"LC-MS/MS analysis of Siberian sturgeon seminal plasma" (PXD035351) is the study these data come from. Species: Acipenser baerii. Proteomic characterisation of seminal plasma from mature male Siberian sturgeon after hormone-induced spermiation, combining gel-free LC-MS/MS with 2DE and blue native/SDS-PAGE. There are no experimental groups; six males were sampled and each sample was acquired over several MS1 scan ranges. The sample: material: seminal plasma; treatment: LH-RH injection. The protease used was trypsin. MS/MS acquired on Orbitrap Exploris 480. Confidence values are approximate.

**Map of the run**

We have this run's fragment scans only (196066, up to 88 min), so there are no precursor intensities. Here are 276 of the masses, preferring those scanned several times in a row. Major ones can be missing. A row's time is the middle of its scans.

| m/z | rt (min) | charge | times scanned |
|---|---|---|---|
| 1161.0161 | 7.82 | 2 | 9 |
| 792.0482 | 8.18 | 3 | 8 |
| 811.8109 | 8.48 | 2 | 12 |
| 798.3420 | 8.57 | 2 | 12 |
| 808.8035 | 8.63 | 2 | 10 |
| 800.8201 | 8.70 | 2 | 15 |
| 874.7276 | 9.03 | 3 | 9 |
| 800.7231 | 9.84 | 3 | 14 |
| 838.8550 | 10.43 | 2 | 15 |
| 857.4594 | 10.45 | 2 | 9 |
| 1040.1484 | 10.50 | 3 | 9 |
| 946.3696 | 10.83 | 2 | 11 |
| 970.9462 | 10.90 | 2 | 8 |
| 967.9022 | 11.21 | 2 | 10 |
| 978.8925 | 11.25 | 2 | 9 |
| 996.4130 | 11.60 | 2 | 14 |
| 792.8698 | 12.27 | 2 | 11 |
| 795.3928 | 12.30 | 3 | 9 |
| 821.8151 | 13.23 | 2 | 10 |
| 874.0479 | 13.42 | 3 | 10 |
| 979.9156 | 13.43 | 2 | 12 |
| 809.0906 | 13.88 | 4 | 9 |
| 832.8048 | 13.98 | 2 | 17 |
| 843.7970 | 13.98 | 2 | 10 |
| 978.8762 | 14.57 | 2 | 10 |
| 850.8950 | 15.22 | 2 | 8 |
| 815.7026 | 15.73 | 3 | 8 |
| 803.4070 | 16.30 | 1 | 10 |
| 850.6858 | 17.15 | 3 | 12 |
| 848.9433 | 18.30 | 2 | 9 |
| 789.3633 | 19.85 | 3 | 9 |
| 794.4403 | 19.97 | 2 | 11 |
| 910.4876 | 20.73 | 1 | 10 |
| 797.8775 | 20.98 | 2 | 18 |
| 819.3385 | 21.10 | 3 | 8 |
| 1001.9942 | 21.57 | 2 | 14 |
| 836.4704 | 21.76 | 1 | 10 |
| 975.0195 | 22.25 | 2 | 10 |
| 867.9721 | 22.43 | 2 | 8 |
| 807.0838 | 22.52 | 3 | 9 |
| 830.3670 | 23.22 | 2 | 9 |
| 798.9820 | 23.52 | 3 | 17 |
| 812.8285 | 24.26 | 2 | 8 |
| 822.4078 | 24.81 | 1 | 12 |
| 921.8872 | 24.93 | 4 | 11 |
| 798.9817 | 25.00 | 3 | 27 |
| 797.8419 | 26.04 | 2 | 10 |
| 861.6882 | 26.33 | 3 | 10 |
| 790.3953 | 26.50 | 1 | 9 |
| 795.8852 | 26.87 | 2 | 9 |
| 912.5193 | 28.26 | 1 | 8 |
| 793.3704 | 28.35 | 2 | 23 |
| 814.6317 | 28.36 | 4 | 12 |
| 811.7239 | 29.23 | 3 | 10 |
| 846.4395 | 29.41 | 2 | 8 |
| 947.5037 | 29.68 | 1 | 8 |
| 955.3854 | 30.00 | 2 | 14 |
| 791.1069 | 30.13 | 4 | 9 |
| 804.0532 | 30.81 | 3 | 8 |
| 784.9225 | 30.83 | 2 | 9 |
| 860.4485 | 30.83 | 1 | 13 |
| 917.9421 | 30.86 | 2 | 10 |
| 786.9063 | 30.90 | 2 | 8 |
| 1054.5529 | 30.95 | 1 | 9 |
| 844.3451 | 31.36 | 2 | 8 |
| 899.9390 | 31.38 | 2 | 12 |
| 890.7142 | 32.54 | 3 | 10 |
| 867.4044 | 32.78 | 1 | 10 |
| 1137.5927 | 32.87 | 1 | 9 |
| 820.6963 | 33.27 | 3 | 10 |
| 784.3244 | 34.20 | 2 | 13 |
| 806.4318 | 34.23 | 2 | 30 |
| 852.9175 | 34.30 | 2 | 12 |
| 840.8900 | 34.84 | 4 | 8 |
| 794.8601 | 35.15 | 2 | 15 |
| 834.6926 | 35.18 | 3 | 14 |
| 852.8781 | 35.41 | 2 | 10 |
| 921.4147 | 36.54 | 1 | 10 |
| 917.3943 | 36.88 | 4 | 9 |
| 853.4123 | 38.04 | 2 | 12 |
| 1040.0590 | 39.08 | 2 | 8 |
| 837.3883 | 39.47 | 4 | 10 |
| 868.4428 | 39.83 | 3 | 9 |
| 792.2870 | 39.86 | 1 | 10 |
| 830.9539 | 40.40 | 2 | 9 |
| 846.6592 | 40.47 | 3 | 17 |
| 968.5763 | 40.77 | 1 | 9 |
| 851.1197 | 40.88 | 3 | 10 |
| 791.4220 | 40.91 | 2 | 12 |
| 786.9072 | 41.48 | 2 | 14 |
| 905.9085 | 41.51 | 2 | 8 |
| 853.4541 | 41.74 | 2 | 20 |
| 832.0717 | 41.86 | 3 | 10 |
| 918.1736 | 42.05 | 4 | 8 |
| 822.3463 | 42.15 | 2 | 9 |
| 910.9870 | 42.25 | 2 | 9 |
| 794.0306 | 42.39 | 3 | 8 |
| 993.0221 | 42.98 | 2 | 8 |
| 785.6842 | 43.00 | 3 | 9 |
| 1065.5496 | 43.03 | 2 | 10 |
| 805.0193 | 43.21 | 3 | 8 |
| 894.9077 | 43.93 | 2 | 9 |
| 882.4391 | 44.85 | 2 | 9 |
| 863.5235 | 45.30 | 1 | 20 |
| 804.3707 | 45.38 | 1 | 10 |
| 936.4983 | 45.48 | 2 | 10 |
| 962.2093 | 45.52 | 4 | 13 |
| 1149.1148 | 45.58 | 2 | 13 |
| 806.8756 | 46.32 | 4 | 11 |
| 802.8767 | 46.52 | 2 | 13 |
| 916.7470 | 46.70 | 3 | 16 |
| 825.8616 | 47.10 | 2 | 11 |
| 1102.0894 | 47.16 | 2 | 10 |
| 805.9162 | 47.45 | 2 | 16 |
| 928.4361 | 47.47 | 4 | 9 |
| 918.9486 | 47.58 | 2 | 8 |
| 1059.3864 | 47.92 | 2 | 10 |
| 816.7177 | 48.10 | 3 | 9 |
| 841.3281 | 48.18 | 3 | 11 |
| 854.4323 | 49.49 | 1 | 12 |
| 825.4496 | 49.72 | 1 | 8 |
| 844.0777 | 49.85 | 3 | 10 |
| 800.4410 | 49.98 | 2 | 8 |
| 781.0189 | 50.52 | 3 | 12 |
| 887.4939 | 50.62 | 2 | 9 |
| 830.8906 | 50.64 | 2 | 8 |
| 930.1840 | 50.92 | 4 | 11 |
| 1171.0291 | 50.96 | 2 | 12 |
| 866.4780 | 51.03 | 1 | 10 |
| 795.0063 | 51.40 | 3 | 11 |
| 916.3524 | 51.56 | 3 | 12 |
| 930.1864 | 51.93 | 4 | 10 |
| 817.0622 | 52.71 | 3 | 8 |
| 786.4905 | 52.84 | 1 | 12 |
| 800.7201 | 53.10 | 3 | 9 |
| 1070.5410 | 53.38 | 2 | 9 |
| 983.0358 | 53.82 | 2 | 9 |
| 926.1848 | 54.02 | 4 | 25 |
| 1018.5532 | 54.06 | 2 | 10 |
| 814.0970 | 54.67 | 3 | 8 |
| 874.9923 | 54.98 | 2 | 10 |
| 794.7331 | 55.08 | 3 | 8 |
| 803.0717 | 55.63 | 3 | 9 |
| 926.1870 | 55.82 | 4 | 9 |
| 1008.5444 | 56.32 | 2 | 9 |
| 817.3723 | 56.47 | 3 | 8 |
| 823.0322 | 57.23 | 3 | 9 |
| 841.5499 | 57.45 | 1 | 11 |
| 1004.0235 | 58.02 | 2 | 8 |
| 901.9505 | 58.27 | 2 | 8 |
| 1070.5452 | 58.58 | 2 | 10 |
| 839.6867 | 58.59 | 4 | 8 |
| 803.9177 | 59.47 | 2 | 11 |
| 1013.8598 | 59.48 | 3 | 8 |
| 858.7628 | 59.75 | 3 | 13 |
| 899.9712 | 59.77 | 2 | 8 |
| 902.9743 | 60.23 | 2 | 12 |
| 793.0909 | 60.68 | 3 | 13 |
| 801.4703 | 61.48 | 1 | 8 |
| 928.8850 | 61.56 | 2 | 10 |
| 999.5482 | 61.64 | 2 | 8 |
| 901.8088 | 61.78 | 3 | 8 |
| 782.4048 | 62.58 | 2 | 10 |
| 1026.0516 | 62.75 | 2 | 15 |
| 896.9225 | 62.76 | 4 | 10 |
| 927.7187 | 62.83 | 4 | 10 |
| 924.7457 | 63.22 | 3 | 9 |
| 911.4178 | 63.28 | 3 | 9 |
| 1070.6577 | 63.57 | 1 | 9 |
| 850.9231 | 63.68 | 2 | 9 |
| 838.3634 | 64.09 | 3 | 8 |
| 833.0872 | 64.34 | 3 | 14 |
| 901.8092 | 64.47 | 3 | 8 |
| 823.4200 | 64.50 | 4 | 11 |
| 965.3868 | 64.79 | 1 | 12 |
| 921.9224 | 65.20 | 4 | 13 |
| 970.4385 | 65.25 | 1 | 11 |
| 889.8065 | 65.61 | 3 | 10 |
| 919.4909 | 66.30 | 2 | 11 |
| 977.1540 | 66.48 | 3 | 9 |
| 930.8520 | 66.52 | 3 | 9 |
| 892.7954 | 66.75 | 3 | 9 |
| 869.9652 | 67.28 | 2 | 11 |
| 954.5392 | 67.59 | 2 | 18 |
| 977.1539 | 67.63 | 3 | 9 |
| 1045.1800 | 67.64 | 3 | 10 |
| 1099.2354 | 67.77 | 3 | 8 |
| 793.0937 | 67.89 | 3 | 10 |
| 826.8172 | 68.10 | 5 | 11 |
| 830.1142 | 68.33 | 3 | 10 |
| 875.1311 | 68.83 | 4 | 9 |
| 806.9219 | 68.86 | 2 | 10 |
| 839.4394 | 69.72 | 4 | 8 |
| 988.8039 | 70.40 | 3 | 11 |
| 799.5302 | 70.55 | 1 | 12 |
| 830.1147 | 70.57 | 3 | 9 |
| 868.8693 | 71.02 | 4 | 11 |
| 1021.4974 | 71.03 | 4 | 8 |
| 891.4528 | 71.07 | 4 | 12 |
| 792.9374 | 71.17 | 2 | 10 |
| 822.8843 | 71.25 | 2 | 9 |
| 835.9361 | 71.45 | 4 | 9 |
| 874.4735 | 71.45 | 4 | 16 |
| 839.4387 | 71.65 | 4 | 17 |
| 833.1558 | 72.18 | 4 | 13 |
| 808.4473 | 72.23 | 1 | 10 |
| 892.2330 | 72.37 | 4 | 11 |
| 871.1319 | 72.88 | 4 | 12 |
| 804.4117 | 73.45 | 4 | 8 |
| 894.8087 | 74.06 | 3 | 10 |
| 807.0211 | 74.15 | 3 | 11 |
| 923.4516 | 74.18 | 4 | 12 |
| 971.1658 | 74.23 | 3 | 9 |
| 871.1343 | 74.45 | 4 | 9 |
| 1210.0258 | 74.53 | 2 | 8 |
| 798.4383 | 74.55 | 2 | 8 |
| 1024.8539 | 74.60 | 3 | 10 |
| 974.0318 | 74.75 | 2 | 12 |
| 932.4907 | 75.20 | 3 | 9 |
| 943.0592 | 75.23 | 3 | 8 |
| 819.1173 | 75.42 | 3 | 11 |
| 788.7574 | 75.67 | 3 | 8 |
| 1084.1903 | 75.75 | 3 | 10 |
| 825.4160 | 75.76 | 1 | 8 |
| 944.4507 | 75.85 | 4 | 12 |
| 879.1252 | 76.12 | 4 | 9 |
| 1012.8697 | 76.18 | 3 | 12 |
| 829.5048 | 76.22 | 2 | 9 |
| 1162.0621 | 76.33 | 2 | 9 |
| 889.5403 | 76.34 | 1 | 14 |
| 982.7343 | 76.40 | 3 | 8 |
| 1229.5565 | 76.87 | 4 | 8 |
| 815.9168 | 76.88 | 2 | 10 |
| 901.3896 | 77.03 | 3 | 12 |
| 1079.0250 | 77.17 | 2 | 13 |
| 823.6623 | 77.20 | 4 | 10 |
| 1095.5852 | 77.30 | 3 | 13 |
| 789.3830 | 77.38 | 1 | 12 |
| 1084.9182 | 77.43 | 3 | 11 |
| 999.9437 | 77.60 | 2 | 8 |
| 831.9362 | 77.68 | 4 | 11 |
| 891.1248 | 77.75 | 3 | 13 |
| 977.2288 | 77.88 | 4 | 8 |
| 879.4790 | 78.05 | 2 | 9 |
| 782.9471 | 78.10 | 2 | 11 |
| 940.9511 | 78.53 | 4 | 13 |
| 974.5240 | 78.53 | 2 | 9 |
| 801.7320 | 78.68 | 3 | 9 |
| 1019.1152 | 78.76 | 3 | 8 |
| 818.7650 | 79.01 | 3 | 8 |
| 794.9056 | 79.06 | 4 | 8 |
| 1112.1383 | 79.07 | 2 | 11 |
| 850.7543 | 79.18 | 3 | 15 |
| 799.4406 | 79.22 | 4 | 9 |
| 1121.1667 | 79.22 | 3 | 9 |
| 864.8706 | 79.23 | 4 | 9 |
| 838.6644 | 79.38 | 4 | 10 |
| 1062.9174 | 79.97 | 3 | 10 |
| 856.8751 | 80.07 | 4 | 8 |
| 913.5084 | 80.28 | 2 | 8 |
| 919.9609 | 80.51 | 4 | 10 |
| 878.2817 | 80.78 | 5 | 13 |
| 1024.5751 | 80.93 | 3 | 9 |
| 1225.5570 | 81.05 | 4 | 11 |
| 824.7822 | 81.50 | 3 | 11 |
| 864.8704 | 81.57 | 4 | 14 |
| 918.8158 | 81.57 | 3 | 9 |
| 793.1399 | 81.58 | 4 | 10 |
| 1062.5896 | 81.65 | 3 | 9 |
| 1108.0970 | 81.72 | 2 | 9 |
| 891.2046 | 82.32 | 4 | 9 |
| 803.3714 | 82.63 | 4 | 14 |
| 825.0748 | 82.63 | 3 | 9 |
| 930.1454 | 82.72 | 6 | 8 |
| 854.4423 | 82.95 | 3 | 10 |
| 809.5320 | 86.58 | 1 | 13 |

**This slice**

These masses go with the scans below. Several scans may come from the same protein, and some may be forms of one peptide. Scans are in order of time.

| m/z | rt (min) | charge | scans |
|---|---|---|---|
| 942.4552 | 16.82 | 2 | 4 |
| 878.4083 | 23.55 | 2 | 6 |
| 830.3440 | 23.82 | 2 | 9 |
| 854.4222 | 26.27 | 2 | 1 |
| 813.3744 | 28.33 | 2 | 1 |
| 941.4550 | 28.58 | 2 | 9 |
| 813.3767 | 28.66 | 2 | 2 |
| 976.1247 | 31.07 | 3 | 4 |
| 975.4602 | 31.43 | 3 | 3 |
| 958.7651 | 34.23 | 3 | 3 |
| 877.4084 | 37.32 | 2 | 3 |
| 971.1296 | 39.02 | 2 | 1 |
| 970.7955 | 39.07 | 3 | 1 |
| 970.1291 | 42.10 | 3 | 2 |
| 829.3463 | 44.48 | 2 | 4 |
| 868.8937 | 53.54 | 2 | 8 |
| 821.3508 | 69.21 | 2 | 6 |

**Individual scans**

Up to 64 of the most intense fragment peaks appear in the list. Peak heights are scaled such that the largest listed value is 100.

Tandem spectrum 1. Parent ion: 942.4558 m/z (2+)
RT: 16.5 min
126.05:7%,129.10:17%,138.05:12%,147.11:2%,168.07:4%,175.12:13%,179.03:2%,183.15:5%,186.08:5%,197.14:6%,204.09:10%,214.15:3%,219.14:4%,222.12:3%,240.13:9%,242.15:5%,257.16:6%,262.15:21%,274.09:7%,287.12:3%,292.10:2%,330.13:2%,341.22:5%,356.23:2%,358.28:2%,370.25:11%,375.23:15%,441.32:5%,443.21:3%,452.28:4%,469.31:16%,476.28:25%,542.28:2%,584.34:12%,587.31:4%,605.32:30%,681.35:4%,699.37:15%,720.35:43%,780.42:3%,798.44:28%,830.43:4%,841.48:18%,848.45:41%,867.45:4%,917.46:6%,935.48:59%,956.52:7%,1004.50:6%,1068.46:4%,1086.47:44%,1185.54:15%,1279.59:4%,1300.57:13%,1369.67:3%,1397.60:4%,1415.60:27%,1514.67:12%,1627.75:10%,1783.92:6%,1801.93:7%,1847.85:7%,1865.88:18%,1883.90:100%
Best hit: KQLVDDVC[Trioxidation]SKDETLSR
Posterior probability: 90%
Close rivals: none
Source protein: Serum albumin 2 (EOD39_11471, A0A662YVA5, Acipenser ruthenus)
Fragment annotation: {"175.12": "y1", "214.15": "int QL-CO", "240.13": "b2-NH3", "242.15": "int QL", "257.16": "b2", "262.15": "y2", "330.13": "int VDD", "341.22": "int QLV", "370.25": "b3", "375.23": "y3", "441.32": "a4", "452.28": "b4-NH3", "469.31": "b4", "476.28": "y4", "584.34": "b5", "587.31": "y5-H2O", "605.32": "y5", "681.35": "b6-H2O", "699.37": "b6", "720.35": "y6", "780.42": "b7-H2O", "798.44": "b7", "830.43": "y7-H2O", "848.45": "y7", "917.46": "y8-H2O", "935.48": "y8", "1068.46": "y9-H2O", "1086.47": "y9", "1185.54": "y10", "1279.59": "b11", "1300.57": "y11", "1415.60": "y12", "1514.67": "y13", "1627.75": "y14", "1883.90": "prec"}

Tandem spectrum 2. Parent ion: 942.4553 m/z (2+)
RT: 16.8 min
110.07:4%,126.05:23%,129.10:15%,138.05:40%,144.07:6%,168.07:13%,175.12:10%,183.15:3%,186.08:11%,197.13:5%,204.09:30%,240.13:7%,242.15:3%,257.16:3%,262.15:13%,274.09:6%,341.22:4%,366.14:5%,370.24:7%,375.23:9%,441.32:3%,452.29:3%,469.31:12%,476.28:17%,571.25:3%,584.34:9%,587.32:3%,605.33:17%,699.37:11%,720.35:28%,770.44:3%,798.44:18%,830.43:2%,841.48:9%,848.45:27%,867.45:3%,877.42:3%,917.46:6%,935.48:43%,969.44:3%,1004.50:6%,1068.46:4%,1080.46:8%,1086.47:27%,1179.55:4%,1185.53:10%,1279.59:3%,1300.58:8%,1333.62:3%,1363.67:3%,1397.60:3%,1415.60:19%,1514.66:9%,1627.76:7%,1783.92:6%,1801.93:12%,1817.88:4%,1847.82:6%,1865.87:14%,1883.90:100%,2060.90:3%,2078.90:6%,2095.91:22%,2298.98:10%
Same precursor as scan 1 and at about the same time. Shared peaks include scan 1's y7, y8, y9, y10, y11, y12, y13 and y14.
Best hit: KQLVDDVC[Trioxidation]SKDETLSR
Posterior probability: 90%
Close rivals: none
Source protein: Serum albumin 2 (EOD39_11471, A0A662YVA5, Acipenser ruthenus)
Fragment annotation: {"175.12": "y1", "240.13": "b2-NH3", "242.15": "int QL", "257.16": "b2", "262.15": "y2", "341.22": "int QLV", "370.24": "b3", "375.23": "y3", "441.32": "a4", "452.29": "b4-NH3", "469.31": "b4", "476.28": "y4", "584.34": "b5", "587.32": "y5-H2O", "605.33": "y5", "699.37": "b6", "720.35": "y6", "770.44": "a7", "798.44": "b7", "830.43": "y7-H2O", "848.45": "y7", "935.48": "y8", "1068.46": "y9-H2O", "1086.47": "y9", "1185.53": "y10", "1279.59": "b11", "1300.58": "y11", "1415.60": "y12", "1514.66": "y13", "1627.76": "y14", "1883.90": "prec"}

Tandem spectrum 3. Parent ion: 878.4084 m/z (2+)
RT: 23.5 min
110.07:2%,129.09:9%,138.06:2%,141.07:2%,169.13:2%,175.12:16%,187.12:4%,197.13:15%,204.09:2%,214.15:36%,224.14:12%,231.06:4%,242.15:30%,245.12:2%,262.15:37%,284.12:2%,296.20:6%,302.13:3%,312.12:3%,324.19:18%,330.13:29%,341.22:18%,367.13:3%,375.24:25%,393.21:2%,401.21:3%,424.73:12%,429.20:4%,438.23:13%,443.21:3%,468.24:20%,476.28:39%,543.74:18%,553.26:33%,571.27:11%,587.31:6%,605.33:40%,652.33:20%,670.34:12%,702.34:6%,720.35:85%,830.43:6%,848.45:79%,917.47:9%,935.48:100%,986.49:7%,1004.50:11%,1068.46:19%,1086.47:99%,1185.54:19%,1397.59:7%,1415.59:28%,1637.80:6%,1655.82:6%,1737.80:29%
Compared with scan 2, the neutral mass is about 128.09 Da lighter. Shared peaks include that scan's y4, y5, y6, y7, y8, y9, y10 and y12. Shifted by that mass: scan 2's b3 to 242.15 (b2 here), b4 to 341.22 (b3 here), b6 to 571.27 (b5 here), b7 to 670.34 (b6 here).
Best hit: QLVDDVC[Trioxidation]SKDETLSR
Posterior probability: 90%
Close rivals: none
Source protein: Serum albumin 2 (EOD39_11471, A0A662YVA5, Acipenser ruthenus)
Fragment annotation: {"175.12": "y1", "214.15": "a2", "224.14": "b2-H2O", "231.06": "int DD", "242.15": "b2", "245.12": "y2-NH3", "262.15": "y2", "324.19": "b3-NH3", "330.13": "int VDD", "341.22": "b3", "367.13": "int C[Trioxidation]SK", "375.24": "y3", "424.73": "y7 2+", "429.20": "int VDDV", "438.23": "b4-H2O", "443.21": "int LVDD", "468.24": "y8 2+", "476.28": "y4", "543.74": "y9 2+", "553.26": "b5-H2O", "571.27": "b5", "587.31": "y5-H2O", "605.33": "y5", "652.33": "b6-H2O", "670.34": "b6", "702.34": "y6-H2O", "720.35": "y6", "830.43": "y7-H2O", "848.45": "y7", "917.47": "y8-H2O", "935.48": "y8", "1068.46": "y9-H2O", "1086.47": "y9", "1185.54": "y10", "1397.59": "y12-H2O", "1415.59": "y12"}

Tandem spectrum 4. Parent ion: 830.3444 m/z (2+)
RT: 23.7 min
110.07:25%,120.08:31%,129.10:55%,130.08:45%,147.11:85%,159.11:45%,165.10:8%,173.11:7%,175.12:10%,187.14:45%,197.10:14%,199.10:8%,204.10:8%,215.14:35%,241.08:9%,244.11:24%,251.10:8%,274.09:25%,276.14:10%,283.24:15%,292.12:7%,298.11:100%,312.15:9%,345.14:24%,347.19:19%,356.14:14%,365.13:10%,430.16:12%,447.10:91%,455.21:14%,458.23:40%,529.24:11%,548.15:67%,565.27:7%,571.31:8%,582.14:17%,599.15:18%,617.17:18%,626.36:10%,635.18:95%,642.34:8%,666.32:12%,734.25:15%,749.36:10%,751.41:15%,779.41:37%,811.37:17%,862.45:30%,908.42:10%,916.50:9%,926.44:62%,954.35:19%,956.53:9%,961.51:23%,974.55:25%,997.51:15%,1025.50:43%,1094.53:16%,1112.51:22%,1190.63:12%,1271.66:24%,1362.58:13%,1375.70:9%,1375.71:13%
Best hit: ITDQIAHM[Oxidation]VSTC[Methylthio]C[Trioxidation]K
Posterior probability: 90%
Close rivals: none
Source protein: Serum albumin 2 (EOD39_11471, A0A662YVA5, Acipenser ruthenus)
Fragment annotation: {"110.07": "H immonium", "130.08": "y1-NH3", "147.11": "y1", "215.14": "b2", "298.11": "y2", "312.15": "b3-H2O", "345.14": "int TDQ", "356.14": "int AHM[Oxidation]", "447.10": "y3", "455.21": "b8-NH3 2+", "458.23": "b4", "548.15": "y4", "571.31": "b5", "617.17": "y5-H2O", "635.18": "y5", "642.34": "b6", "734.25": "y6", "751.41": "a7", "779.41": "b7", "862.45": "b8-CH4SO", "908.42": "b8-H2O", "926.44": "b8", "961.51": "b9-CH4SO", "997.51": "a9", "1025.50": "b9", "1094.53": "b10-H2O", "1362.58": "b12"}

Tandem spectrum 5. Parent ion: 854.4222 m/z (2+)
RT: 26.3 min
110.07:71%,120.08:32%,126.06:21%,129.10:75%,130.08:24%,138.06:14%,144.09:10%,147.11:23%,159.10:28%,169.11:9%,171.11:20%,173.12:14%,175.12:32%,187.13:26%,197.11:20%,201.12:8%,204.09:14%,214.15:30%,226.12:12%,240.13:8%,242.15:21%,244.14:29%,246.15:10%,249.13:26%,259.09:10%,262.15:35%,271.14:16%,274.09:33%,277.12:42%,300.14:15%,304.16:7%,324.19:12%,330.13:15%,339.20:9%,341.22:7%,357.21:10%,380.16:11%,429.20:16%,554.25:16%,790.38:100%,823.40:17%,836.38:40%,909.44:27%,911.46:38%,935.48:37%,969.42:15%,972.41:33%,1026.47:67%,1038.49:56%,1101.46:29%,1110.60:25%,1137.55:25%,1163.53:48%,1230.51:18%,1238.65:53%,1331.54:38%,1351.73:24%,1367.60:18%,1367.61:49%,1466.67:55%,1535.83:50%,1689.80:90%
Relative to scan 3, this peptide measures about 47.97 Da lighter. The peaks in common include scan 3's b2, b3, y1, y2 and y8. Shifted by that mass: scan 3's y9 to 1038.49, y10 to 1137.55, y12 to 1367.61.
Best hit: QLVDDVCSKDETLSR
Posterior probability: 99%
Close rivals: none
Source protein: Serum albumin 2 (EOD39_11471, A0A662YVA5, Acipenser ruthenus)
Fragment annotation: {"175.12": "y1", "214.15": "a2", "242.15": "b2", "244.14": "y2-H2O", "262.15": "y2", "324.19": "b3-NH3", "330.13": "int VDD", "341.22": "b3", "429.20": "int VDDV", "554.25": "b5-NH3", "790.38": "y14 2+", "935.48": "y8", "1038.49": "y9", "1137.55": "y10", "1367.61": "y12", "1466.67": "y13"}

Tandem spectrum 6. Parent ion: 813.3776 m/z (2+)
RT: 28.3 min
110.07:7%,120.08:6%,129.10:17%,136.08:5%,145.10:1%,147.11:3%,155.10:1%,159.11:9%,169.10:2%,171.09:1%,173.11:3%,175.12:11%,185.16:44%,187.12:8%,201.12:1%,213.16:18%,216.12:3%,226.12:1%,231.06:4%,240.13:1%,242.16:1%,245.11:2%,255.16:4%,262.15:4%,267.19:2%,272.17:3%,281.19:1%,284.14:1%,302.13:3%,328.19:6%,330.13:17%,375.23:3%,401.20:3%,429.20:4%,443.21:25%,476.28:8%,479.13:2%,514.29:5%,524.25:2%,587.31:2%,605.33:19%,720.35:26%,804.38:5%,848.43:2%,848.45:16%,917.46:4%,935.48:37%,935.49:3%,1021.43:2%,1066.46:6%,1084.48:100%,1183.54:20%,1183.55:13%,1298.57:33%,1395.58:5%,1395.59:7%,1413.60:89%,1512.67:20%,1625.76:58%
Relative to scan 3, this peptide measures about 130.06 Da lighter. Shared peaks include scan 3's y1, y3, y4, y5, y6, y7 and y8.
Best hit: LVDDVC[Methylthio]SKDETLSR
Posterior probability: 99%
Close rivals: none
Source protein: Serum albumin 2 (EOD39_11471, A0A662YVA5, Acipenser ruthenus)
Fragment annotation: {"175.12": "y1", "185.16": "a2", "201.12": "int LS", "231.06": "int DD", "328.19": "b3", "330.13": "int VDD", "375.23": "y3", "429.20": "int VDDV", "443.21": "b4", "476.28": "y4", "479.13": "int DDVC[Methylthio]", "587.31": "y5-H2O", "605.33": "y5", "720.35": "y6", "804.38": "prec-H2O 2+", "848.45": "y7", "917.46": "y8-H2O", "935.48": "y8", "1021.43": "b9", "1066.46": "y9-H2O", "1084.48": "y9", "1183.54": "y10", "1298.57": "y11", "1395.59": "y12-H2O", "1413.60": "y12", "1512.67": "y13", "1625.76": "prec"}

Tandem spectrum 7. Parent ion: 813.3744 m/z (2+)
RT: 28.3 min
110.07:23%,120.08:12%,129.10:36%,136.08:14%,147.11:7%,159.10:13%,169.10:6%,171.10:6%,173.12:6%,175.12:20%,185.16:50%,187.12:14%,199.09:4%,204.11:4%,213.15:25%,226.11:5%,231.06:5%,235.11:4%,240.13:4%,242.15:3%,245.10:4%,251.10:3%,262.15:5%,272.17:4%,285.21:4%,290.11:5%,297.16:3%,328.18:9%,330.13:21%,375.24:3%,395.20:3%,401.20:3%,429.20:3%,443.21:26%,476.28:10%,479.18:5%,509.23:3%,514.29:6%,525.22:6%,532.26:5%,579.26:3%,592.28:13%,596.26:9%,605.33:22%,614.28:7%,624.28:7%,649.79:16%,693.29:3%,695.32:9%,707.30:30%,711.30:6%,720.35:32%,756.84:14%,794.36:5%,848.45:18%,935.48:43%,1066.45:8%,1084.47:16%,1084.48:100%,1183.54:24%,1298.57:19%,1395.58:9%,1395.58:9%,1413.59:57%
The same precursor as scan 6 and at about the same time. The peaks in common include scan 6's y5, y6, y7, y8, y9, y10, y11 and y12.
Best hit: LVDDVC[Methylthio]SKDETLSR
Posterior probability: 99%
Close rivals: none
Source protein: Serum albumin 2 (EOD39_11471, A0A662YVA5, Acipenser ruthenus)
Fragment annotation: {"175.12": "y1", "231.06": "int DD", "262.15": "y2", "330.13": "int VDD", "375.24": "y3", "429.20": "int VDDV", "443.21": "b4", "476.28": "y4", "592.28": "y10 2+", "605.33": "y5", "649.79": "y11 2+", "707.30": "y12 2+", "720.35": "y6", "756.84": "y13 2+", "848.45": "y7", "935.48": "y8", "1084.48": "y9", "1183.54": "y10", "1298.57": "y11", "1395.58": "y12-H2O", "1413.59": "y12"}

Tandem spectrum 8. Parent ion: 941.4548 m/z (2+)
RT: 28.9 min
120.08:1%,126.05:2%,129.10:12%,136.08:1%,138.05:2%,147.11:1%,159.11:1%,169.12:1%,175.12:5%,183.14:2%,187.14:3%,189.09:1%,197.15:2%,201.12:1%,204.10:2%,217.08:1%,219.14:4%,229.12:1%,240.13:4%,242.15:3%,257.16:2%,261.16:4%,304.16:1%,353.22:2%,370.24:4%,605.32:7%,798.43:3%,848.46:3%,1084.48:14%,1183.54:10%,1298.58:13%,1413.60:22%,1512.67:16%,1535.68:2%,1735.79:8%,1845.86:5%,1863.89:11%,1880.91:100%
Compared with scan 2, the neutral mass is about 2.00 Da lighter. Recurring here: that scan's b2, b3, b7, y1, y5 and y7. Moved by the same mass: scan 2's y9 to 1084.48, y10 to 1183.54, y11 to 1298.58, y12 to 1413.60, y13 to 1512.67.
Best hit: KQLVDDVC[Methylthio]SKDETLSR
Posterior probability: 99%
Close rivals: none
Source protein: Serum albumin 2 (EOD39_11471, A0A662YVA5, Acipenser ruthenus)
Fragment annotation: {"175.12": "y1", "240.13": "b2-NH3", "257.16": "b2", "353.22": "b3-NH3", "370.24": "b3", "605.32": "y5", "798.43": "b7", "848.46": "y7", "1084.48": "y9", "1183.54": "y10", "1298.58": "y11", "1413.60": "y12", "1512.67": "y13", "1735.79": "y15-H2O"}

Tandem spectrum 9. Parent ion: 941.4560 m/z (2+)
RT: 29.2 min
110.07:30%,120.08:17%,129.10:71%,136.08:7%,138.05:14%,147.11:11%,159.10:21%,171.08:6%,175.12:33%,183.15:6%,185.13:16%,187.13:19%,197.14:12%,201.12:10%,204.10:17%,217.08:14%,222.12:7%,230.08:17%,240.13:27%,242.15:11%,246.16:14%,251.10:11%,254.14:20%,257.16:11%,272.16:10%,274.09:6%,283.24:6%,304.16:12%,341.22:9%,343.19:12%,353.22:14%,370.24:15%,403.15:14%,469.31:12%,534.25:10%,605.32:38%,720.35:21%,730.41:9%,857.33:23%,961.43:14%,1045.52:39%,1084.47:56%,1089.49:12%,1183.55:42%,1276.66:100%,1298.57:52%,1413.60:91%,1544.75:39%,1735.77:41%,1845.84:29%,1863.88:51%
Same precursor as scan 8 and at about the same time. Shared peaks include that scan's b2, b3, y1, y5, y9, y10, y11 and y12.
Best hit: KQLVDDVC[Methylthio]SKDETLSR
Posterior probability: 99%
Close rivals: none
Source protein: Serum albumin 2 (EOD39_11471, A0A662YVA5, Acipenser ruthenus)
Fragment annotation: {"175.12": "y1", "240.13": "b2-NH3", "257.16": "b2", "341.22": "int QLV", "353.22": "b3-NH3", "370.24": "b3", "469.31": "b4", "605.32": "y5", "720.35": "y6", "1084.47": "y9", "1183.55": "y10", "1298.57": "y11", "1413.60": "y12"}

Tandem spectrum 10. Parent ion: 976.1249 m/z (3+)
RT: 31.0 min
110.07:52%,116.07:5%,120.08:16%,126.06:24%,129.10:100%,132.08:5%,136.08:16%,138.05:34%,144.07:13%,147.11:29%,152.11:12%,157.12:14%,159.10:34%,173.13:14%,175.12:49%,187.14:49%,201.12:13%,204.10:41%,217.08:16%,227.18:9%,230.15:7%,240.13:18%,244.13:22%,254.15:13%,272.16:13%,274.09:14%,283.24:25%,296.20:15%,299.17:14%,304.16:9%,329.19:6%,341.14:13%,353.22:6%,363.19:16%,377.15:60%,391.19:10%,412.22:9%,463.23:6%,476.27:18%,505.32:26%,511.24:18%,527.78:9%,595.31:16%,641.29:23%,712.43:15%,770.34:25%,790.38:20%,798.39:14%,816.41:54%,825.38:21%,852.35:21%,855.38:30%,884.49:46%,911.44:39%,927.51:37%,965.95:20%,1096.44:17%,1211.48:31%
Best hit: LSIIERGDC[Methylthio]IEKM[Oxidation]EADDKPQDLSEK via the M+2 peak
Posterior probability: 90%
Close rivals: none
Source protein: Serum albumin 2 (EOD39_11471, A0A662YVA5, Acipenser ruthenus)
Fragment annotation: {"147.11": "y1", "173.13": "a2", "201.12": "b2", "296.20": "b3-H2O", "363.19": "y3", "476.27": "y4", "712.43": "b6", "816.41": "y7", "825.38": "y14 2+", "884.49": "b8"}

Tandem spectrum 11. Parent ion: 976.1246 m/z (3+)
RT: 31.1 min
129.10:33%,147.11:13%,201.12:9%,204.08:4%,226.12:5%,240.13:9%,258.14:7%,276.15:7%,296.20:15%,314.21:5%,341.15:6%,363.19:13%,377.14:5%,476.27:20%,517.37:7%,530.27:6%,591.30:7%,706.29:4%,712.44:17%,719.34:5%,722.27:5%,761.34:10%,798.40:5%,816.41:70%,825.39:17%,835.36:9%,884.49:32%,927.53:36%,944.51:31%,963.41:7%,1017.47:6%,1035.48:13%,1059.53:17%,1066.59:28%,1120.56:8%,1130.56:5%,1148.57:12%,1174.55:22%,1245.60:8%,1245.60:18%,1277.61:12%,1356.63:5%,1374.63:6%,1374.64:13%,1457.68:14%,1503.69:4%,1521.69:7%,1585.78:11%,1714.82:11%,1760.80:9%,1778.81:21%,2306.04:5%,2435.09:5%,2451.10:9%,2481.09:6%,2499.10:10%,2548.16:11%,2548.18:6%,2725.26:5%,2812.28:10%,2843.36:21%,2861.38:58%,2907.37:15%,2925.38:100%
Best hit: LSIIERGDC[Trioxidation]IEKM[Oxidation]EADDKPQDLSEK
Posterior probability: 90%
Close rivals: none
Source protein: Serum albumin 2 (EOD39_11471, A0A662YVA5, Acipenser ruthenus)
Fragment annotation: {"129.10": "y1-H2O", "147.11": "y1", "201.12": "b2", "226.12": "int PQ", "258.14": "y2-H2O", "296.20": "b3-H2O", "314.21": "b3", "341.15": "int PQD", "363.19": "y3", "476.27": "y4", "530.27": "y9 2+", "591.30": "y5", "712.44": "b6", "761.34": "y13 2+", "798.40": "y7-H2O", "816.41": "y7", "825.39": "y14 2+", "884.49": "b8", "944.51": "y8", "1017.47": "b9-H2O", "1035.48": "b9", "1059.53": "y9", "1120.56": "a10", "1130.56": "b10-H2O", "1148.57": "b10", "1174.55": "y10", "1245.60": "y11", "1277.61": "b11", "1356.63": "y12-H2O", "1374.64": "y12", "1457.68": "y13-CH4SO", "1521.69": "y13", "1585.78": "y14-CH4SO", "1714.82": "y15-CH4SO", "1760.80": "y15-H2O", "1778.81": "y15", "2451.10": "b21"}

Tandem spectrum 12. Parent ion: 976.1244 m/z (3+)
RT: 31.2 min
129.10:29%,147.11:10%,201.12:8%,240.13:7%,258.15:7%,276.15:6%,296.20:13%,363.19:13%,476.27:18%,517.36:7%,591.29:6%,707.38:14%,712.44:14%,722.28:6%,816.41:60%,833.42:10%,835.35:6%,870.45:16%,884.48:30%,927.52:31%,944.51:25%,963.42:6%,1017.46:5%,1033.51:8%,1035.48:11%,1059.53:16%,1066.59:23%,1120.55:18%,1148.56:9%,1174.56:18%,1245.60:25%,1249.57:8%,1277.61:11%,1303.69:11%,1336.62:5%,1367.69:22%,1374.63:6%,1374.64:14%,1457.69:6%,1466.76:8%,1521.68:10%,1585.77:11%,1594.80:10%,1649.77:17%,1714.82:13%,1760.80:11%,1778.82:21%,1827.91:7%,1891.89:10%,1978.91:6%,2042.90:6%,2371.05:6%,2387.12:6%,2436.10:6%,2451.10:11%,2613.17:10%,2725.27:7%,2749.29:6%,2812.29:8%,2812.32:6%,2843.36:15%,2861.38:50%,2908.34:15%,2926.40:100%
The same precursor as scan 11 and at about the same time. Recurring here: that scan's y7, y8, y9, y10, y11, y12, y13 and y15.
Best hit: LSIIERGDC[Trioxidation]IEKM[Oxidation]EADDKPQDLSEK
Posterior probability: 90%
Close rivals: none
Source protein: Serum albumin 2 (EOD39_11471, A0A662YVA5, Acipenser ruthenus)
Fragment annotation: {"129.10": "y1-H2O", "147.11": "y1", "201.12": "b2", "258.15": "y2-H2O", "276.15": "y2", "296.20": "b3-H2O", "363.19": "y3", "476.27": "y4", "591.29": "y5", "712.44": "b6", "816.41": "y7", "884.48": "b8", "944.51": "y8", "1017.46": "b9-H2O", "1035.48": "b9", "1059.53": "y9", "1148.56": "b10", "1174.56": "y10", "1245.60": "y11", "1277.61": "b11", "1374.64": "y12", "1521.68": "y13", "1585.77": "y14-CH4SO", "1649.77": "y14", "1714.82": "y15-CH4SO", "1760.80": "y15-H2O", "1778.82": "y15", "1891.89": "y16", "2042.90": "y17", "2371.05": "y20", "2436.10": "y21-CH4SO", "2451.10": "b21", "2613.17": "y22", "2749.29": "y24-CH4SO"}

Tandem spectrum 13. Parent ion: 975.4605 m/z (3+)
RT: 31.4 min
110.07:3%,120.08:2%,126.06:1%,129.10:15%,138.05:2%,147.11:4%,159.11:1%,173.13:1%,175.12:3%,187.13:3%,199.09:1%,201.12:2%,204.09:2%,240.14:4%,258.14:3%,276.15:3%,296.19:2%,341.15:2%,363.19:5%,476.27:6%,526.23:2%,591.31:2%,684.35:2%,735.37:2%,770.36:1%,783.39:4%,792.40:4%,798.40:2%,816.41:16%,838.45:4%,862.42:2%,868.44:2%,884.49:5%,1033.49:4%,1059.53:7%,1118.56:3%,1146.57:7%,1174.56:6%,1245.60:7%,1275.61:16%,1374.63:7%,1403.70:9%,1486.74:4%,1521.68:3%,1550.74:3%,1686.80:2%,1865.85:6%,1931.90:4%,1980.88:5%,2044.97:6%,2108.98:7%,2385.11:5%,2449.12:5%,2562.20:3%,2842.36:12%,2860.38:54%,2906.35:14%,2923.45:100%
Relative to scan 12, this peptide measures about 1.99 Da lighter. The peaks in common include scan 12's y4, y5, y7, y9, y10, y11, y12 and y13. Shifted by that mass: scan 12's b9 to 1033.49, b10 to 1146.57, b11 to 1275.61, b21 to 2449.12.
Best hit: LSIIERGDC[Methylthio]IEKM[Oxidation]EADDKPQDLSEK
Posterior probability: 99%
Close rivals: none
Source protein: Serum albumin 2 (EOD39_11471, A0A662YVA5, Acipenser ruthenus)
Fragment annotation: {"129.10": "y1-H2O", "147.11": "y1", "173.13": "a2", "201.12": "b2", "258.14": "y2-H2O", "276.15": "y2", "341.15": "int PQD", "363.19": "y3", "476.27": "y4", "591.31": "y5", "798.40": "y7-H2O", "816.41": "y7", "884.49": "b8", "1033.49": "b9", "1059.53": "y9", "1118.56": "a10", "1146.57": "b10", "1174.56": "y10", "1245.60": "y11", "1275.61": "b11", "1374.63": "y12", "1403.70": "b12", "1486.74": "b13-CH4SO", "1521.68": "y13", "1550.74": "b13", "1865.85": "b16", "1980.88": "b17", "2044.97": "b18-CH4SO", "2108.98": "b18", "2385.11": "b21-CH4SO", "2449.12": "b21", "2562.20": "b22"}

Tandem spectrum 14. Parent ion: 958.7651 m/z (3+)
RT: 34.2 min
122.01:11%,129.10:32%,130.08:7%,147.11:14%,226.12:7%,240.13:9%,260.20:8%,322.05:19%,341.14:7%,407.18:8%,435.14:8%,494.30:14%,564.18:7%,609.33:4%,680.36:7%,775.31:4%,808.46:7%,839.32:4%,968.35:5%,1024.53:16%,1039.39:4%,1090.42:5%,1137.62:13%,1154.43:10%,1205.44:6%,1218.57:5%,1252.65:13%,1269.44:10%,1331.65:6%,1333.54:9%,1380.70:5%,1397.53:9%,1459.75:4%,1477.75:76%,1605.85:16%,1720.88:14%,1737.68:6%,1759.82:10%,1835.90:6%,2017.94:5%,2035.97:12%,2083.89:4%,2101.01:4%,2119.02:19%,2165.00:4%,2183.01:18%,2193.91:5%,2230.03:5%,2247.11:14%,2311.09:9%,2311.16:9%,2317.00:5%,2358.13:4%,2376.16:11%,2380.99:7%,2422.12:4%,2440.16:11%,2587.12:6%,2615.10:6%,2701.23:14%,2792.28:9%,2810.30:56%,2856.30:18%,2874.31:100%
Best hit: GDC[Methylthio]IEKM[Oxidation]EADDKPQDLSEKADSFIK
Posterior probability: 99%
Close rivals: none
Source protein: Serum albumin 2 (EOD39_11471, A0A662YVA5, Acipenser ruthenus)
Fragment annotation: {"129.10": "y1-H2O", "130.08": "y1-NH3", "147.11": "y1", "226.12": "int PQ", "260.20": "y2", "322.05": "b3", "341.14": "int PQD", "435.14": "b4", "494.30": "y4", "564.18": "b5", "609.33": "y5", "680.36": "y6", "775.31": "b7-CH4SO", "808.46": "y7", "839.32": "b7", "968.35": "b8", "1024.53": "y9", "1039.39": "b9", "1090.42": "b10-CH4SO", "1137.62": "y10", "1154.43": "b10", "1205.44": "b11-CH4SO", "1252.65": "y11", "1269.44": "b11", "1333.54": "b12-CH4SO", "1380.70": "y12", "1397.53": "b12", "1459.75": "y13-H2O", "1477.75": "y13", "1605.85": "y14", "1720.88": "y15", "1737.68": "b15", "1835.90": "y16", "2035.97": "y18", "2119.02": "y19-CH4SO", "2165.00": "y19-H2O", "2183.01": "y19", "2247.11": "y20-CH4SO", "2311.09": "y20", "2317.00": "b21-CH4SO", "2376.16": "y21-CH4SO", "2380.99": "b21", "2422.12": "y21-H2O", "2440.16": "y21", "2587.12": "a23", "2615.10": "b23"}

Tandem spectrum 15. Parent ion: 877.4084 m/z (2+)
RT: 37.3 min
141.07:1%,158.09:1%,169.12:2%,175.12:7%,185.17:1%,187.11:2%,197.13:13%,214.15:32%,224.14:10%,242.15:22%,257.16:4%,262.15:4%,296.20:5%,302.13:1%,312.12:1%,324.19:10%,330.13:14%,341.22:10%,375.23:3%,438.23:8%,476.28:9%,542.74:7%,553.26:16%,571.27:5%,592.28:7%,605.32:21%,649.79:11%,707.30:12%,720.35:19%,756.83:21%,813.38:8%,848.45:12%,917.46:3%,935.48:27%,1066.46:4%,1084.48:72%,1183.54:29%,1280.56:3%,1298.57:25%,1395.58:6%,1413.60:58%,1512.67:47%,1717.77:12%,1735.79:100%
Against scan 5, the neutral mass is about 45.97 Da heavier. Shared peaks include that scan's b2, b3, y1, y2 and y8. Moved by the same mass, divided by the ion's charge: scan 5's y9 to 1084.48, y10 to 1183.54, y12 to 1413.60, y13 to 1512.67, y14 2+ to 813.38.
Best hit: QLVDDVC[Methylthio]SKDETLSR
Posterior probability: 99%
Close rivals: none
Source protein: Serum albumin 2 (EOD39_11471, A0A662YVA5, Acipenser ruthenus)
Fragment annotation: {"158.09": "y1-NH3", "175.12": "y1", "214.15": "a2", "224.14": "b2-H2O", "242.15": "b2", "262.15": "y2", "324.19": "b3-NH3", "330.13": "int VDD", "341.22": "b3", "375.23": "y3", "438.23": "b4-H2O", "476.28": "y4", "542.74": "y9 2+", "553.26": "b5-H2O", "571.27": "b5", "592.28": "y10 2+", "605.32": "y5", "649.79": "y11 2+", "707.30": "y12 2+", "720.35": "y6", "756.83": "y13 2+", "813.38": "y14 2+", "848.45": "y7", "917.46": "y8-H2O", "935.48": "y8", "1066.46": "y9-H2O", "1084.48": "y9", "1183.54": "y10", "1280.56": "y11-H2O", "1298.57": "y11", "1395.58": "y12-H2O", "1413.60": "y12", "1512.67": "y13"}

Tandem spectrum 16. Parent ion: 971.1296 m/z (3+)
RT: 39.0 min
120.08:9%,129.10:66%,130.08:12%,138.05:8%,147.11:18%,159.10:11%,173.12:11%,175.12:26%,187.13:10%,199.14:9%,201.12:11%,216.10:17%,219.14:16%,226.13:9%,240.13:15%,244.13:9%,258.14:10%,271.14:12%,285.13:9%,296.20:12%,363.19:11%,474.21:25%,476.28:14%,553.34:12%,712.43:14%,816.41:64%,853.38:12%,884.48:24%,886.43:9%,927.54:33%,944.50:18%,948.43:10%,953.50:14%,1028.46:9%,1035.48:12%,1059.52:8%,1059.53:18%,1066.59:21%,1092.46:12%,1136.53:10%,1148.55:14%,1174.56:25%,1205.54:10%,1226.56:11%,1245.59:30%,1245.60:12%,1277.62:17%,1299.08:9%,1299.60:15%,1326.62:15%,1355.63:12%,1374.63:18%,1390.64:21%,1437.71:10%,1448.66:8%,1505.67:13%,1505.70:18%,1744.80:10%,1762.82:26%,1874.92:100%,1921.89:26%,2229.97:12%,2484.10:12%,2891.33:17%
Best hit: LSIIERGDC[Methylthio]IEKMEADDKPQDLSEK via the M+3 peak
Posterior probability: 99%
Close rivals: none
Source protein: Serum albumin 2 (EOD39_11471, A0A662YVA5, Acipenser ruthenus)
Fragment annotation: {"129.10": "y1-H2O", "147.11": "y1", "201.12": "b2", "296.20": "b3-H2O", "363.19": "y3", "712.43": "b6", "816.41": "y7", "884.48": "b8", "944.50": "y8", "1059.53": "y9", "1174.56": "y10", "1245.59": "y11", "1374.63": "y12", "1505.67": "y13", "1744.80": "y15-H2O", "1762.82": "y15"}

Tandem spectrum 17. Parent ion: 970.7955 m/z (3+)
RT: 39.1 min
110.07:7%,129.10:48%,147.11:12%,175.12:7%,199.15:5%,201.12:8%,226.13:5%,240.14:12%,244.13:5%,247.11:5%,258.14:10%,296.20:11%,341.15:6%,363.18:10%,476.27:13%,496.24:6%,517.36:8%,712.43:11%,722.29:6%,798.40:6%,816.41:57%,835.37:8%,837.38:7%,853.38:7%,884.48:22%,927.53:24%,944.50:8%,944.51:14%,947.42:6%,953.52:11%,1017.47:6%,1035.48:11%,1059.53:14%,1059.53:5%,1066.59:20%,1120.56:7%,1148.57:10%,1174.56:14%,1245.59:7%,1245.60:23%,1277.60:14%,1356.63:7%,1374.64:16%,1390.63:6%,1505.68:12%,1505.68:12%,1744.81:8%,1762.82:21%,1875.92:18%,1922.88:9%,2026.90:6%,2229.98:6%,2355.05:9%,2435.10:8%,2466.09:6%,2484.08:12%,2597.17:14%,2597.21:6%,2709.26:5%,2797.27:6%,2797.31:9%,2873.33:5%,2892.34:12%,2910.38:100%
Compared with scan 12, this peptide measures about 15.99 Da lighter. Shared peaks include scan 12's y1, y4, y7, y8, y9, y10, y11 and y12. Moved by the same mass: that scan's b21 to 2435.10, y13 to 1505.68, y15 to 1762.82, y17 to 2026.90, y20 to 2355.05.
Best hit: LSIIERGDC[Trioxidation]IEKMEADDKPQDLSEK
Posterior probability: 90%
Close rivals: none
Source protein: Serum albumin 2 (EOD39_11471, A0A662YVA5, Acipenser ruthenus)
Fragment annotation: {"129.10": "y1-H2O", "147.11": "y1", "201.12": "b2", "244.13": "int DK", "296.20": "b3-H2O", "341.15": "int PQD", "476.27": "y4", "712.43": "b6", "798.40": "y7-H2O", "816.41": "y7", "884.48": "b8", "944.51": "y8", "1017.47": "b9-H2O", "1035.48": "b9", "1059.53": "y9", "1120.56": "a10", "1148.57": "b10", "1174.56": "y10", "1245.60": "y11", "1277.60": "b11", "1356.63": "y12-H2O", "1374.64": "y12", "1390.63": "y24-NH3 2+", "1505.68": "y13", "1744.81": "y15-H2O", "1762.82": "y15", "2026.90": "y17", "2355.05": "y20", "2435.10": "b21", "2466.09": "y21-H2O", "2484.08": "y21", "2597.17": "y22", "2797.27": "y24", "2910.38": "prec"}

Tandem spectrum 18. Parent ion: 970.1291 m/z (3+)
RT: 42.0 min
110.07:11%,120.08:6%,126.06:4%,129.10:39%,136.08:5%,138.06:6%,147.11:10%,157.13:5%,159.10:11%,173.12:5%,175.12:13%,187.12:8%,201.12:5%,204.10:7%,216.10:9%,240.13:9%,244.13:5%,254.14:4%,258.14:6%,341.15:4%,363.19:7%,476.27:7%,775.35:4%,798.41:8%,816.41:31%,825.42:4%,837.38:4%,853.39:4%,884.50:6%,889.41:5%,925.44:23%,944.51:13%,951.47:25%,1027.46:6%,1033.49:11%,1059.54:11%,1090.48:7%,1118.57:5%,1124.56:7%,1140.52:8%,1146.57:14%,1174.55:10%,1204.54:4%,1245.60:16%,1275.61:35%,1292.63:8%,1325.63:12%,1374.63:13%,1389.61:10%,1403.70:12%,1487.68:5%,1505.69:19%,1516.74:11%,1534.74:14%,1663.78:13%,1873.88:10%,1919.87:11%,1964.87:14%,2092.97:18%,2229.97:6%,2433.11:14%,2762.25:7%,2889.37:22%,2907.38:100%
Relative to scan 17, this peptide measures about 2.00 Da lighter. Shared peaks include that scan's y4, y7, y8, y9, y10, y11, y12 and y13. Moved by the same mass: scan 17's b9 to 1033.49, b10 to 1146.57, b11 to 1275.61, b21 to 2433.11.
Best hit: LSIIERGDC[Methylthio]IEKMEADDKPQDLSEK
Posterior probability: 99%
Close rivals: none
Source protein: Serum albumin 2 (EOD39_11471, A0A662YVA5, Acipenser ruthenus)
Fragment annotation: {"129.10": "y1-H2O", "147.11": "y1", "201.12": "b2", "244.13": "int DK", "341.15": "int PQD", "363.19": "y3", "476.27": "y4", "798.41": "y7-H2O", "816.41": "y7", "925.44": "b16 2+", "944.51": "y8", "1033.49": "b9", "1059.54": "y9", "1118.57": "a10", "1146.57": "b10", "1174.55": "y10", "1245.60": "y11", "1275.61": "b11", "1374.63": "y12", "1403.70": "b12", "1487.68": "y13-H2O", "1505.69": "y13", "1516.74": "b13-H2O", "1534.74": "b13", "1663.78": "b14", "1964.87": "b17", "2092.97": "b18", "2433.11": "b21", "2762.25": "b24"}

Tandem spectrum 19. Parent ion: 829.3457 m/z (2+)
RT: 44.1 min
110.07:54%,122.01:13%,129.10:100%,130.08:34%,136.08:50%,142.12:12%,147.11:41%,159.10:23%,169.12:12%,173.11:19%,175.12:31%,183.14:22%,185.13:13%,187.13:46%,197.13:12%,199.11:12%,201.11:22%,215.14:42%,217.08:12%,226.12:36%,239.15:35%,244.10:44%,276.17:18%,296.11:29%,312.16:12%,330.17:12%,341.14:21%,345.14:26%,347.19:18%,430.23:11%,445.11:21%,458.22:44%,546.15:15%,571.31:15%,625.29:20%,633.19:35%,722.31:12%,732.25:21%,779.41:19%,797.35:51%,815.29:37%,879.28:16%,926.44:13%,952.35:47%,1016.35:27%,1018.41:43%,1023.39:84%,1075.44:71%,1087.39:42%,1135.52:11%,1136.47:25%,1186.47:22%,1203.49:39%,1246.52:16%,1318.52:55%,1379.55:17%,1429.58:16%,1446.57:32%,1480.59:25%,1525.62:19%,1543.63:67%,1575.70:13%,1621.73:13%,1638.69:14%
Against scan 4, this peptide measures about 2.00 Da lighter. The peaks in common include that scan's b2, b4, b5, b7, b8 and y1. Shifted by that mass: that scan's y2 to 296.11, y3 to 445.11, y4 to 546.15, y5 to 633.19, y6 to 732.25.
Best hit: ITDQIAHM[Oxidation]VSTC[Methylthio]C[Methylthio]K
Posterior probability: 99%
Close rivals: none
Source protein: Serum albumin 2 (EOD39_11471, A0A662YVA5, Acipenser ruthenus)
Fragment annotation: {"110.07": "H immonium", "147.11": "y1", "197.13": "b2-H2O", "215.14": "b2", "296.11": "y2", "312.16": "b3-H2O", "330.17": "b3", "345.14": "int TDQ", "430.23": "a4", "445.11": "y3", "458.22": "b4", "546.15": "y4", "571.31": "b5", "633.19": "y5", "732.25": "y6", "779.41": "b7", "797.35": "prec-CH4SO 2+", "815.29": "y7-CH4SO", "879.28": "y7", "926.44": "b8", "952.35": "y8-CH4SO", "1016.35": "y8", "1023.39": "y9-CH4SO", "1087.39": "y9", "1136.47": "y10-CH4SO", "1379.55": "y12-CH4SO"}
Likely interfering peptide: LPQDQGPC[Methylthio]FGYETR, charge 2, m/z 828.86; its peaks: y2 276.17, y5 625.29, y8 1018.41, y9 1075.44, y10 1203.49, y11 1318.52, y12 1446.57, y13 1543.63

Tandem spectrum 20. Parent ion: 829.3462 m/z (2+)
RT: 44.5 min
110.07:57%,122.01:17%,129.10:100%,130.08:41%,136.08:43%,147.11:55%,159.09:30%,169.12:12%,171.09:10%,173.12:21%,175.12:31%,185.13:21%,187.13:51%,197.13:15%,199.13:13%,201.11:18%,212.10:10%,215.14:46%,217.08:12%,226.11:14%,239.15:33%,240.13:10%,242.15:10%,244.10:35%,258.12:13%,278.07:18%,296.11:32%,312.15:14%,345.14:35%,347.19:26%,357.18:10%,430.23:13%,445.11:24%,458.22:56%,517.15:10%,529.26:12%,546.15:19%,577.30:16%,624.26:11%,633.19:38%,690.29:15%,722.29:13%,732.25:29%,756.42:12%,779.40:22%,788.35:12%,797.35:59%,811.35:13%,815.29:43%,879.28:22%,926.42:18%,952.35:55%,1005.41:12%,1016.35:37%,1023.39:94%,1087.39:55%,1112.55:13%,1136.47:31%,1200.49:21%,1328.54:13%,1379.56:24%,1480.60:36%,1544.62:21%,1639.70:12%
The same precursor as scan 19 and at about the same time. Shared peaks include that scan's y2, y3, y4, y5, y6, y7, y8 and y9.
Best hit: ITDQIAHM[Oxidation]VSTC[Methylthio]C[Methylthio]K
Posterior probability: 99%
Close rivals: none
Source protein: Serum albumin 2 (EOD39_11471, A0A662YVA5, Acipenser ruthenus)
Fragment annotation: {"110.07": "H immonium", "147.11": "y1", "197.13": "b2-H2O", "215.14": "b2", "296.11": "y2", "312.15": "b3-H2O", "345.14": "int TDQ", "357.18": "int DQI", "430.23": "a4", "445.11": "y3", "458.22": "b4", "546.15": "y4", "633.19": "y5", "690.29": "y12-CH4SO 2+", "722.29": "y12 2+", "732.25": "y6", "779.40": "b7", "797.35": "prec-CH4SO 2+", "815.29": "y7-CH4SO", "879.28": "y7", "952.35": "y8-CH4SO", "1016.35": "y8", "1023.39": "y9-CH4SO", "1087.39": "y9", "1112.55": "b10", "1136.47": "y10-CH4SO", "1200.49": "y10", "1328.54": "y11", "1379.56": "y12-CH4SO", "1480.60": "y13-CH4SO", "1544.62": "y13"}

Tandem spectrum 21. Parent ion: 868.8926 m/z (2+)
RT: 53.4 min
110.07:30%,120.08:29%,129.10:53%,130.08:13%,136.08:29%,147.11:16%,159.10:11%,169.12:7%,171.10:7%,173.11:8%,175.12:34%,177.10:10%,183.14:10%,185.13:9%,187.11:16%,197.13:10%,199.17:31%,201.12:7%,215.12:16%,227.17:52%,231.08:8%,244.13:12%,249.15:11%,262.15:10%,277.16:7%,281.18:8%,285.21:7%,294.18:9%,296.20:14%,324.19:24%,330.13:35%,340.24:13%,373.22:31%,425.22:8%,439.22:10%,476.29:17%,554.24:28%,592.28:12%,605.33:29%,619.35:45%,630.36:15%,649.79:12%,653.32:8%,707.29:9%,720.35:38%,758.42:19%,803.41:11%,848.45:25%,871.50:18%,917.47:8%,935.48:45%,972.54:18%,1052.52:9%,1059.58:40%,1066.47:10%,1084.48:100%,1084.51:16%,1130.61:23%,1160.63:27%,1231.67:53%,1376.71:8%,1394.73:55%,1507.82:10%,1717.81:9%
Relative to scan 15, this peptide measures about 17.03 Da lighter. Recurring here: scan 15's y4, y5, y6, y7, y8, y9, y10 2+ and y11 2+. Shifted by that mass: scan 15's b3 to 324.19, b5 to 554.24.
Best hit: [Gln->pyro-Glu]-QLVDDVC[Methylthio]SKDETLSR
Posterior probability: 99%
Close rivals: none
Source protein: Serum albumin 2 (EOD39_11471, A0A662YVA5, Acipenser ruthenus)
Fragment annotation: {"175.12": "y1", "197.13": "a2", "262.15": "y2", "296.20": "a3", "324.19": "b3", "330.13": "int VDD", "439.22": "b4", "476.29": "y4", "554.24": "b5", "592.28": "y10 2+", "605.33": "y5", "649.79": "y11 2+", "653.32": "b6", "720.35": "y6", "848.45": "y7", "917.47": "y8-H2O", "935.48": "y8", "1066.47": "y9-H2O", "1084.48": "y9"}

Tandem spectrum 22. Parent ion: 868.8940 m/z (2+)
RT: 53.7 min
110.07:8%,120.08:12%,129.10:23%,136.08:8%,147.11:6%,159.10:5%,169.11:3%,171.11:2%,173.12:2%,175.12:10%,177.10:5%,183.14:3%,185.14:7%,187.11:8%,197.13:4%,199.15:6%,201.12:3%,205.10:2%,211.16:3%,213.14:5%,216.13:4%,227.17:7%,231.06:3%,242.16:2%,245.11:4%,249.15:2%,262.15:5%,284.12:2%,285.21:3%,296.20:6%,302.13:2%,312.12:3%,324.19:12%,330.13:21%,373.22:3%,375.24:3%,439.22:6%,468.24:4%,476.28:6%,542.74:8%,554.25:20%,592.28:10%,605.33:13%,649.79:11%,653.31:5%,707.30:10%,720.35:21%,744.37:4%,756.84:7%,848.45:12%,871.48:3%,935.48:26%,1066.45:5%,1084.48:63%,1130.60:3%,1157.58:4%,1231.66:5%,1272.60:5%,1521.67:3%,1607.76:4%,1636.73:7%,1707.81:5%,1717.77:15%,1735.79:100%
The same precursor as scan 21 and at about the same time. The peaks in common include that scan's y4, y5, y6, y7, y8, y9, y10 2+ and y11 2+.
Best hit: [Gln->pyro-Glu]-QLVDDVC[Methylthio]SKDETLSR
Posterior probability: 99%
Close rivals: none
Source protein: Serum albumin 2 (EOD39_11471, A0A662YVA5, Acipenser ruthenus)
Fragment annotation: {"175.12": "y1", "231.06": "int DD", "262.15": "y2", "296.20": "a3", "324.19": "b3", "330.13": "int VDD", "375.24": "y3", "439.22": "b4", "468.24": "y8 2+", "476.28": "y4", "542.74": "y9 2+", "554.25": "b5", "592.28": "y10 2+", "605.33": "y5", "649.79": "y11 2+", "653.31": "b6", "707.30": "y12 2+", "720.35": "y6", "756.84": "y13 2+", "848.45": "y7", "935.48": "y8", "1084.48": "y9"}

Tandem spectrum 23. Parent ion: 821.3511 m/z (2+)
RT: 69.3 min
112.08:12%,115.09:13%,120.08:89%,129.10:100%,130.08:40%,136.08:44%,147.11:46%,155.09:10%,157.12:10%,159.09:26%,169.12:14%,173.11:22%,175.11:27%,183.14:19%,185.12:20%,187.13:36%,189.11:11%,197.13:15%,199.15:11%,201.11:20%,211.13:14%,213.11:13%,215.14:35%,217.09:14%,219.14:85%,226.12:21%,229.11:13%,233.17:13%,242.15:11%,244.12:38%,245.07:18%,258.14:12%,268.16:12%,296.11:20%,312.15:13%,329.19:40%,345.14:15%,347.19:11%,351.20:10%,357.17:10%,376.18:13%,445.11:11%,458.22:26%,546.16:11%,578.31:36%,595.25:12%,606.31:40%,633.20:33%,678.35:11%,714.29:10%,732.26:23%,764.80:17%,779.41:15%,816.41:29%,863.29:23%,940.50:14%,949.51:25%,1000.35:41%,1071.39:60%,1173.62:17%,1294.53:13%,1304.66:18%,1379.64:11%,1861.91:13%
Against scan 19, the neutral mass is about 15.99 Da lighter. The peaks in common include scan 19's b4, b7, y1, y2, y3, y4, y5 and y6. Shifted by that mass: that scan's y7 to 863.29, y8 to 1000.35, y9 to 1071.39.
Best hit: ITDQIAHMVSTC[Methylthio]C[Methylthio]K
Posterior probability: 99%
Close rivals: none
Source protein: Serum albumin 2 (EOD39_11471, A0A662YVA5, Acipenser ruthenus)
Fragment annotation: {"147.11": "y1", "197.13": "b2-H2O", "215.14": "b2", "296.11": "y2", "312.15": "b3-H2O", "345.14": "int TDQ", "357.17": "int DQI", "445.11": "y3", "458.22": "b4", "546.16": "y4", "633.20": "y5", "714.29": "y12 2+", "732.26": "y6", "764.80": "y13 2+", "779.41": "b7", "863.29": "y7", "1000.35": "y8", "1071.39": "y9", "1294.53": "y11-H2O"}

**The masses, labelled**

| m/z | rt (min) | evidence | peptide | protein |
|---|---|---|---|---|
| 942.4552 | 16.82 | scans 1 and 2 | KQLVDDVC[Trioxidation]SKDETLSR | Serum albumin 2 (A0A662YVA5) |
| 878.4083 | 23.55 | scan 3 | QLVDDVC[Trioxidation]SKDETLSR | Serum albumin 2 (A0A662YVA5) |
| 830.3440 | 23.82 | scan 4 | ITDQIAHM[Oxidation]VSTC[Methylthio]C[Trioxidation]K | Serum albumin 2 (A0A662YVA5) |
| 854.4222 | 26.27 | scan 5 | QLVDDVCSKDETLSR | Serum albumin 2 (A0A662YVA5) |
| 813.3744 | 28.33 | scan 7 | LVDDVC[Methylthio]SKDETLSR | Serum albumin 2 (A0A662YVA5) |
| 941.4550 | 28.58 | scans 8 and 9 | KQLVDDVC[Methylthio]SKDETLSR | Serum albumin 2 (A0A662YVA5) |
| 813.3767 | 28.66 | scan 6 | LVDDVC[Methylthio]SKDETLSR | Serum albumin 2 (A0A662YVA5) |
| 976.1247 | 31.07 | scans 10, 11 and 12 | LSIIERGDC[Trioxidation]IEKM[Oxidation]EADDKPQDLSEK | Serum albumin 2 (A0A662YVA5) |
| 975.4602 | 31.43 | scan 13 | LSIIERGDC[Methylthio]IEKM[Oxidation]EADDKPQDLSEK | Serum albumin 2 (A0A662YVA5) |
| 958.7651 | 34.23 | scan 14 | GDC[Methylthio]IEKM[Oxidation]EADDKPQDLSEKADSFIK | Serum albumin 2 (A0A662YVA5) |
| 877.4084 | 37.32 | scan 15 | QLVDDVC[Methylthio]SKDETLSR | Serum albumin 2 (A0A662YVA5) |
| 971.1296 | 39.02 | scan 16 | LSIIERGDC[Methylthio]IEKMEADDKPQDLSEK via the M+3 peak | Serum albumin 2 (A0A662YVA5) |
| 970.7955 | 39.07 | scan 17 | LSIIERGDC[Trioxidation]IEKMEADDKPQDLSEK | Serum albumin 2 (A0A662YVA5) |
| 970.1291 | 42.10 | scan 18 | LSIIERGDC[Methylthio]IEKMEADDKPQDLSEK | Serum albumin 2 (A0A662YVA5) |
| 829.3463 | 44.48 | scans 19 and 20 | ITDQIAHM[Oxidation]VSTC[Methylthio]C[Methylthio]K | Serum albumin 2 (A0A662YVA5) |
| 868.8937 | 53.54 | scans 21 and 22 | [Gln->pyro-Glu]-QLVDDVC[Methylthio]SKDETLSR | Serum albumin 2 (A0A662YVA5) |
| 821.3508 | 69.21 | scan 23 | ITDQIAHMVSTC[Methylthio]C[Methylthio]K | Serum albumin 2 (A0A662YVA5) |

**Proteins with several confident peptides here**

- Scans 1, 2, 3, 4, 5, 6, 7, 8, 9, 10, 11, 12, 13, 14, 15, 16, 17, 18, 19, 20, 21, 22 and 23: 6 peptides of Serum albumin 2 (EOD39_11471, A0A662YVA5, Acipenser ruthenus). These scans cover residues 296-309, 320-335 and 345-375 of its 690 residues.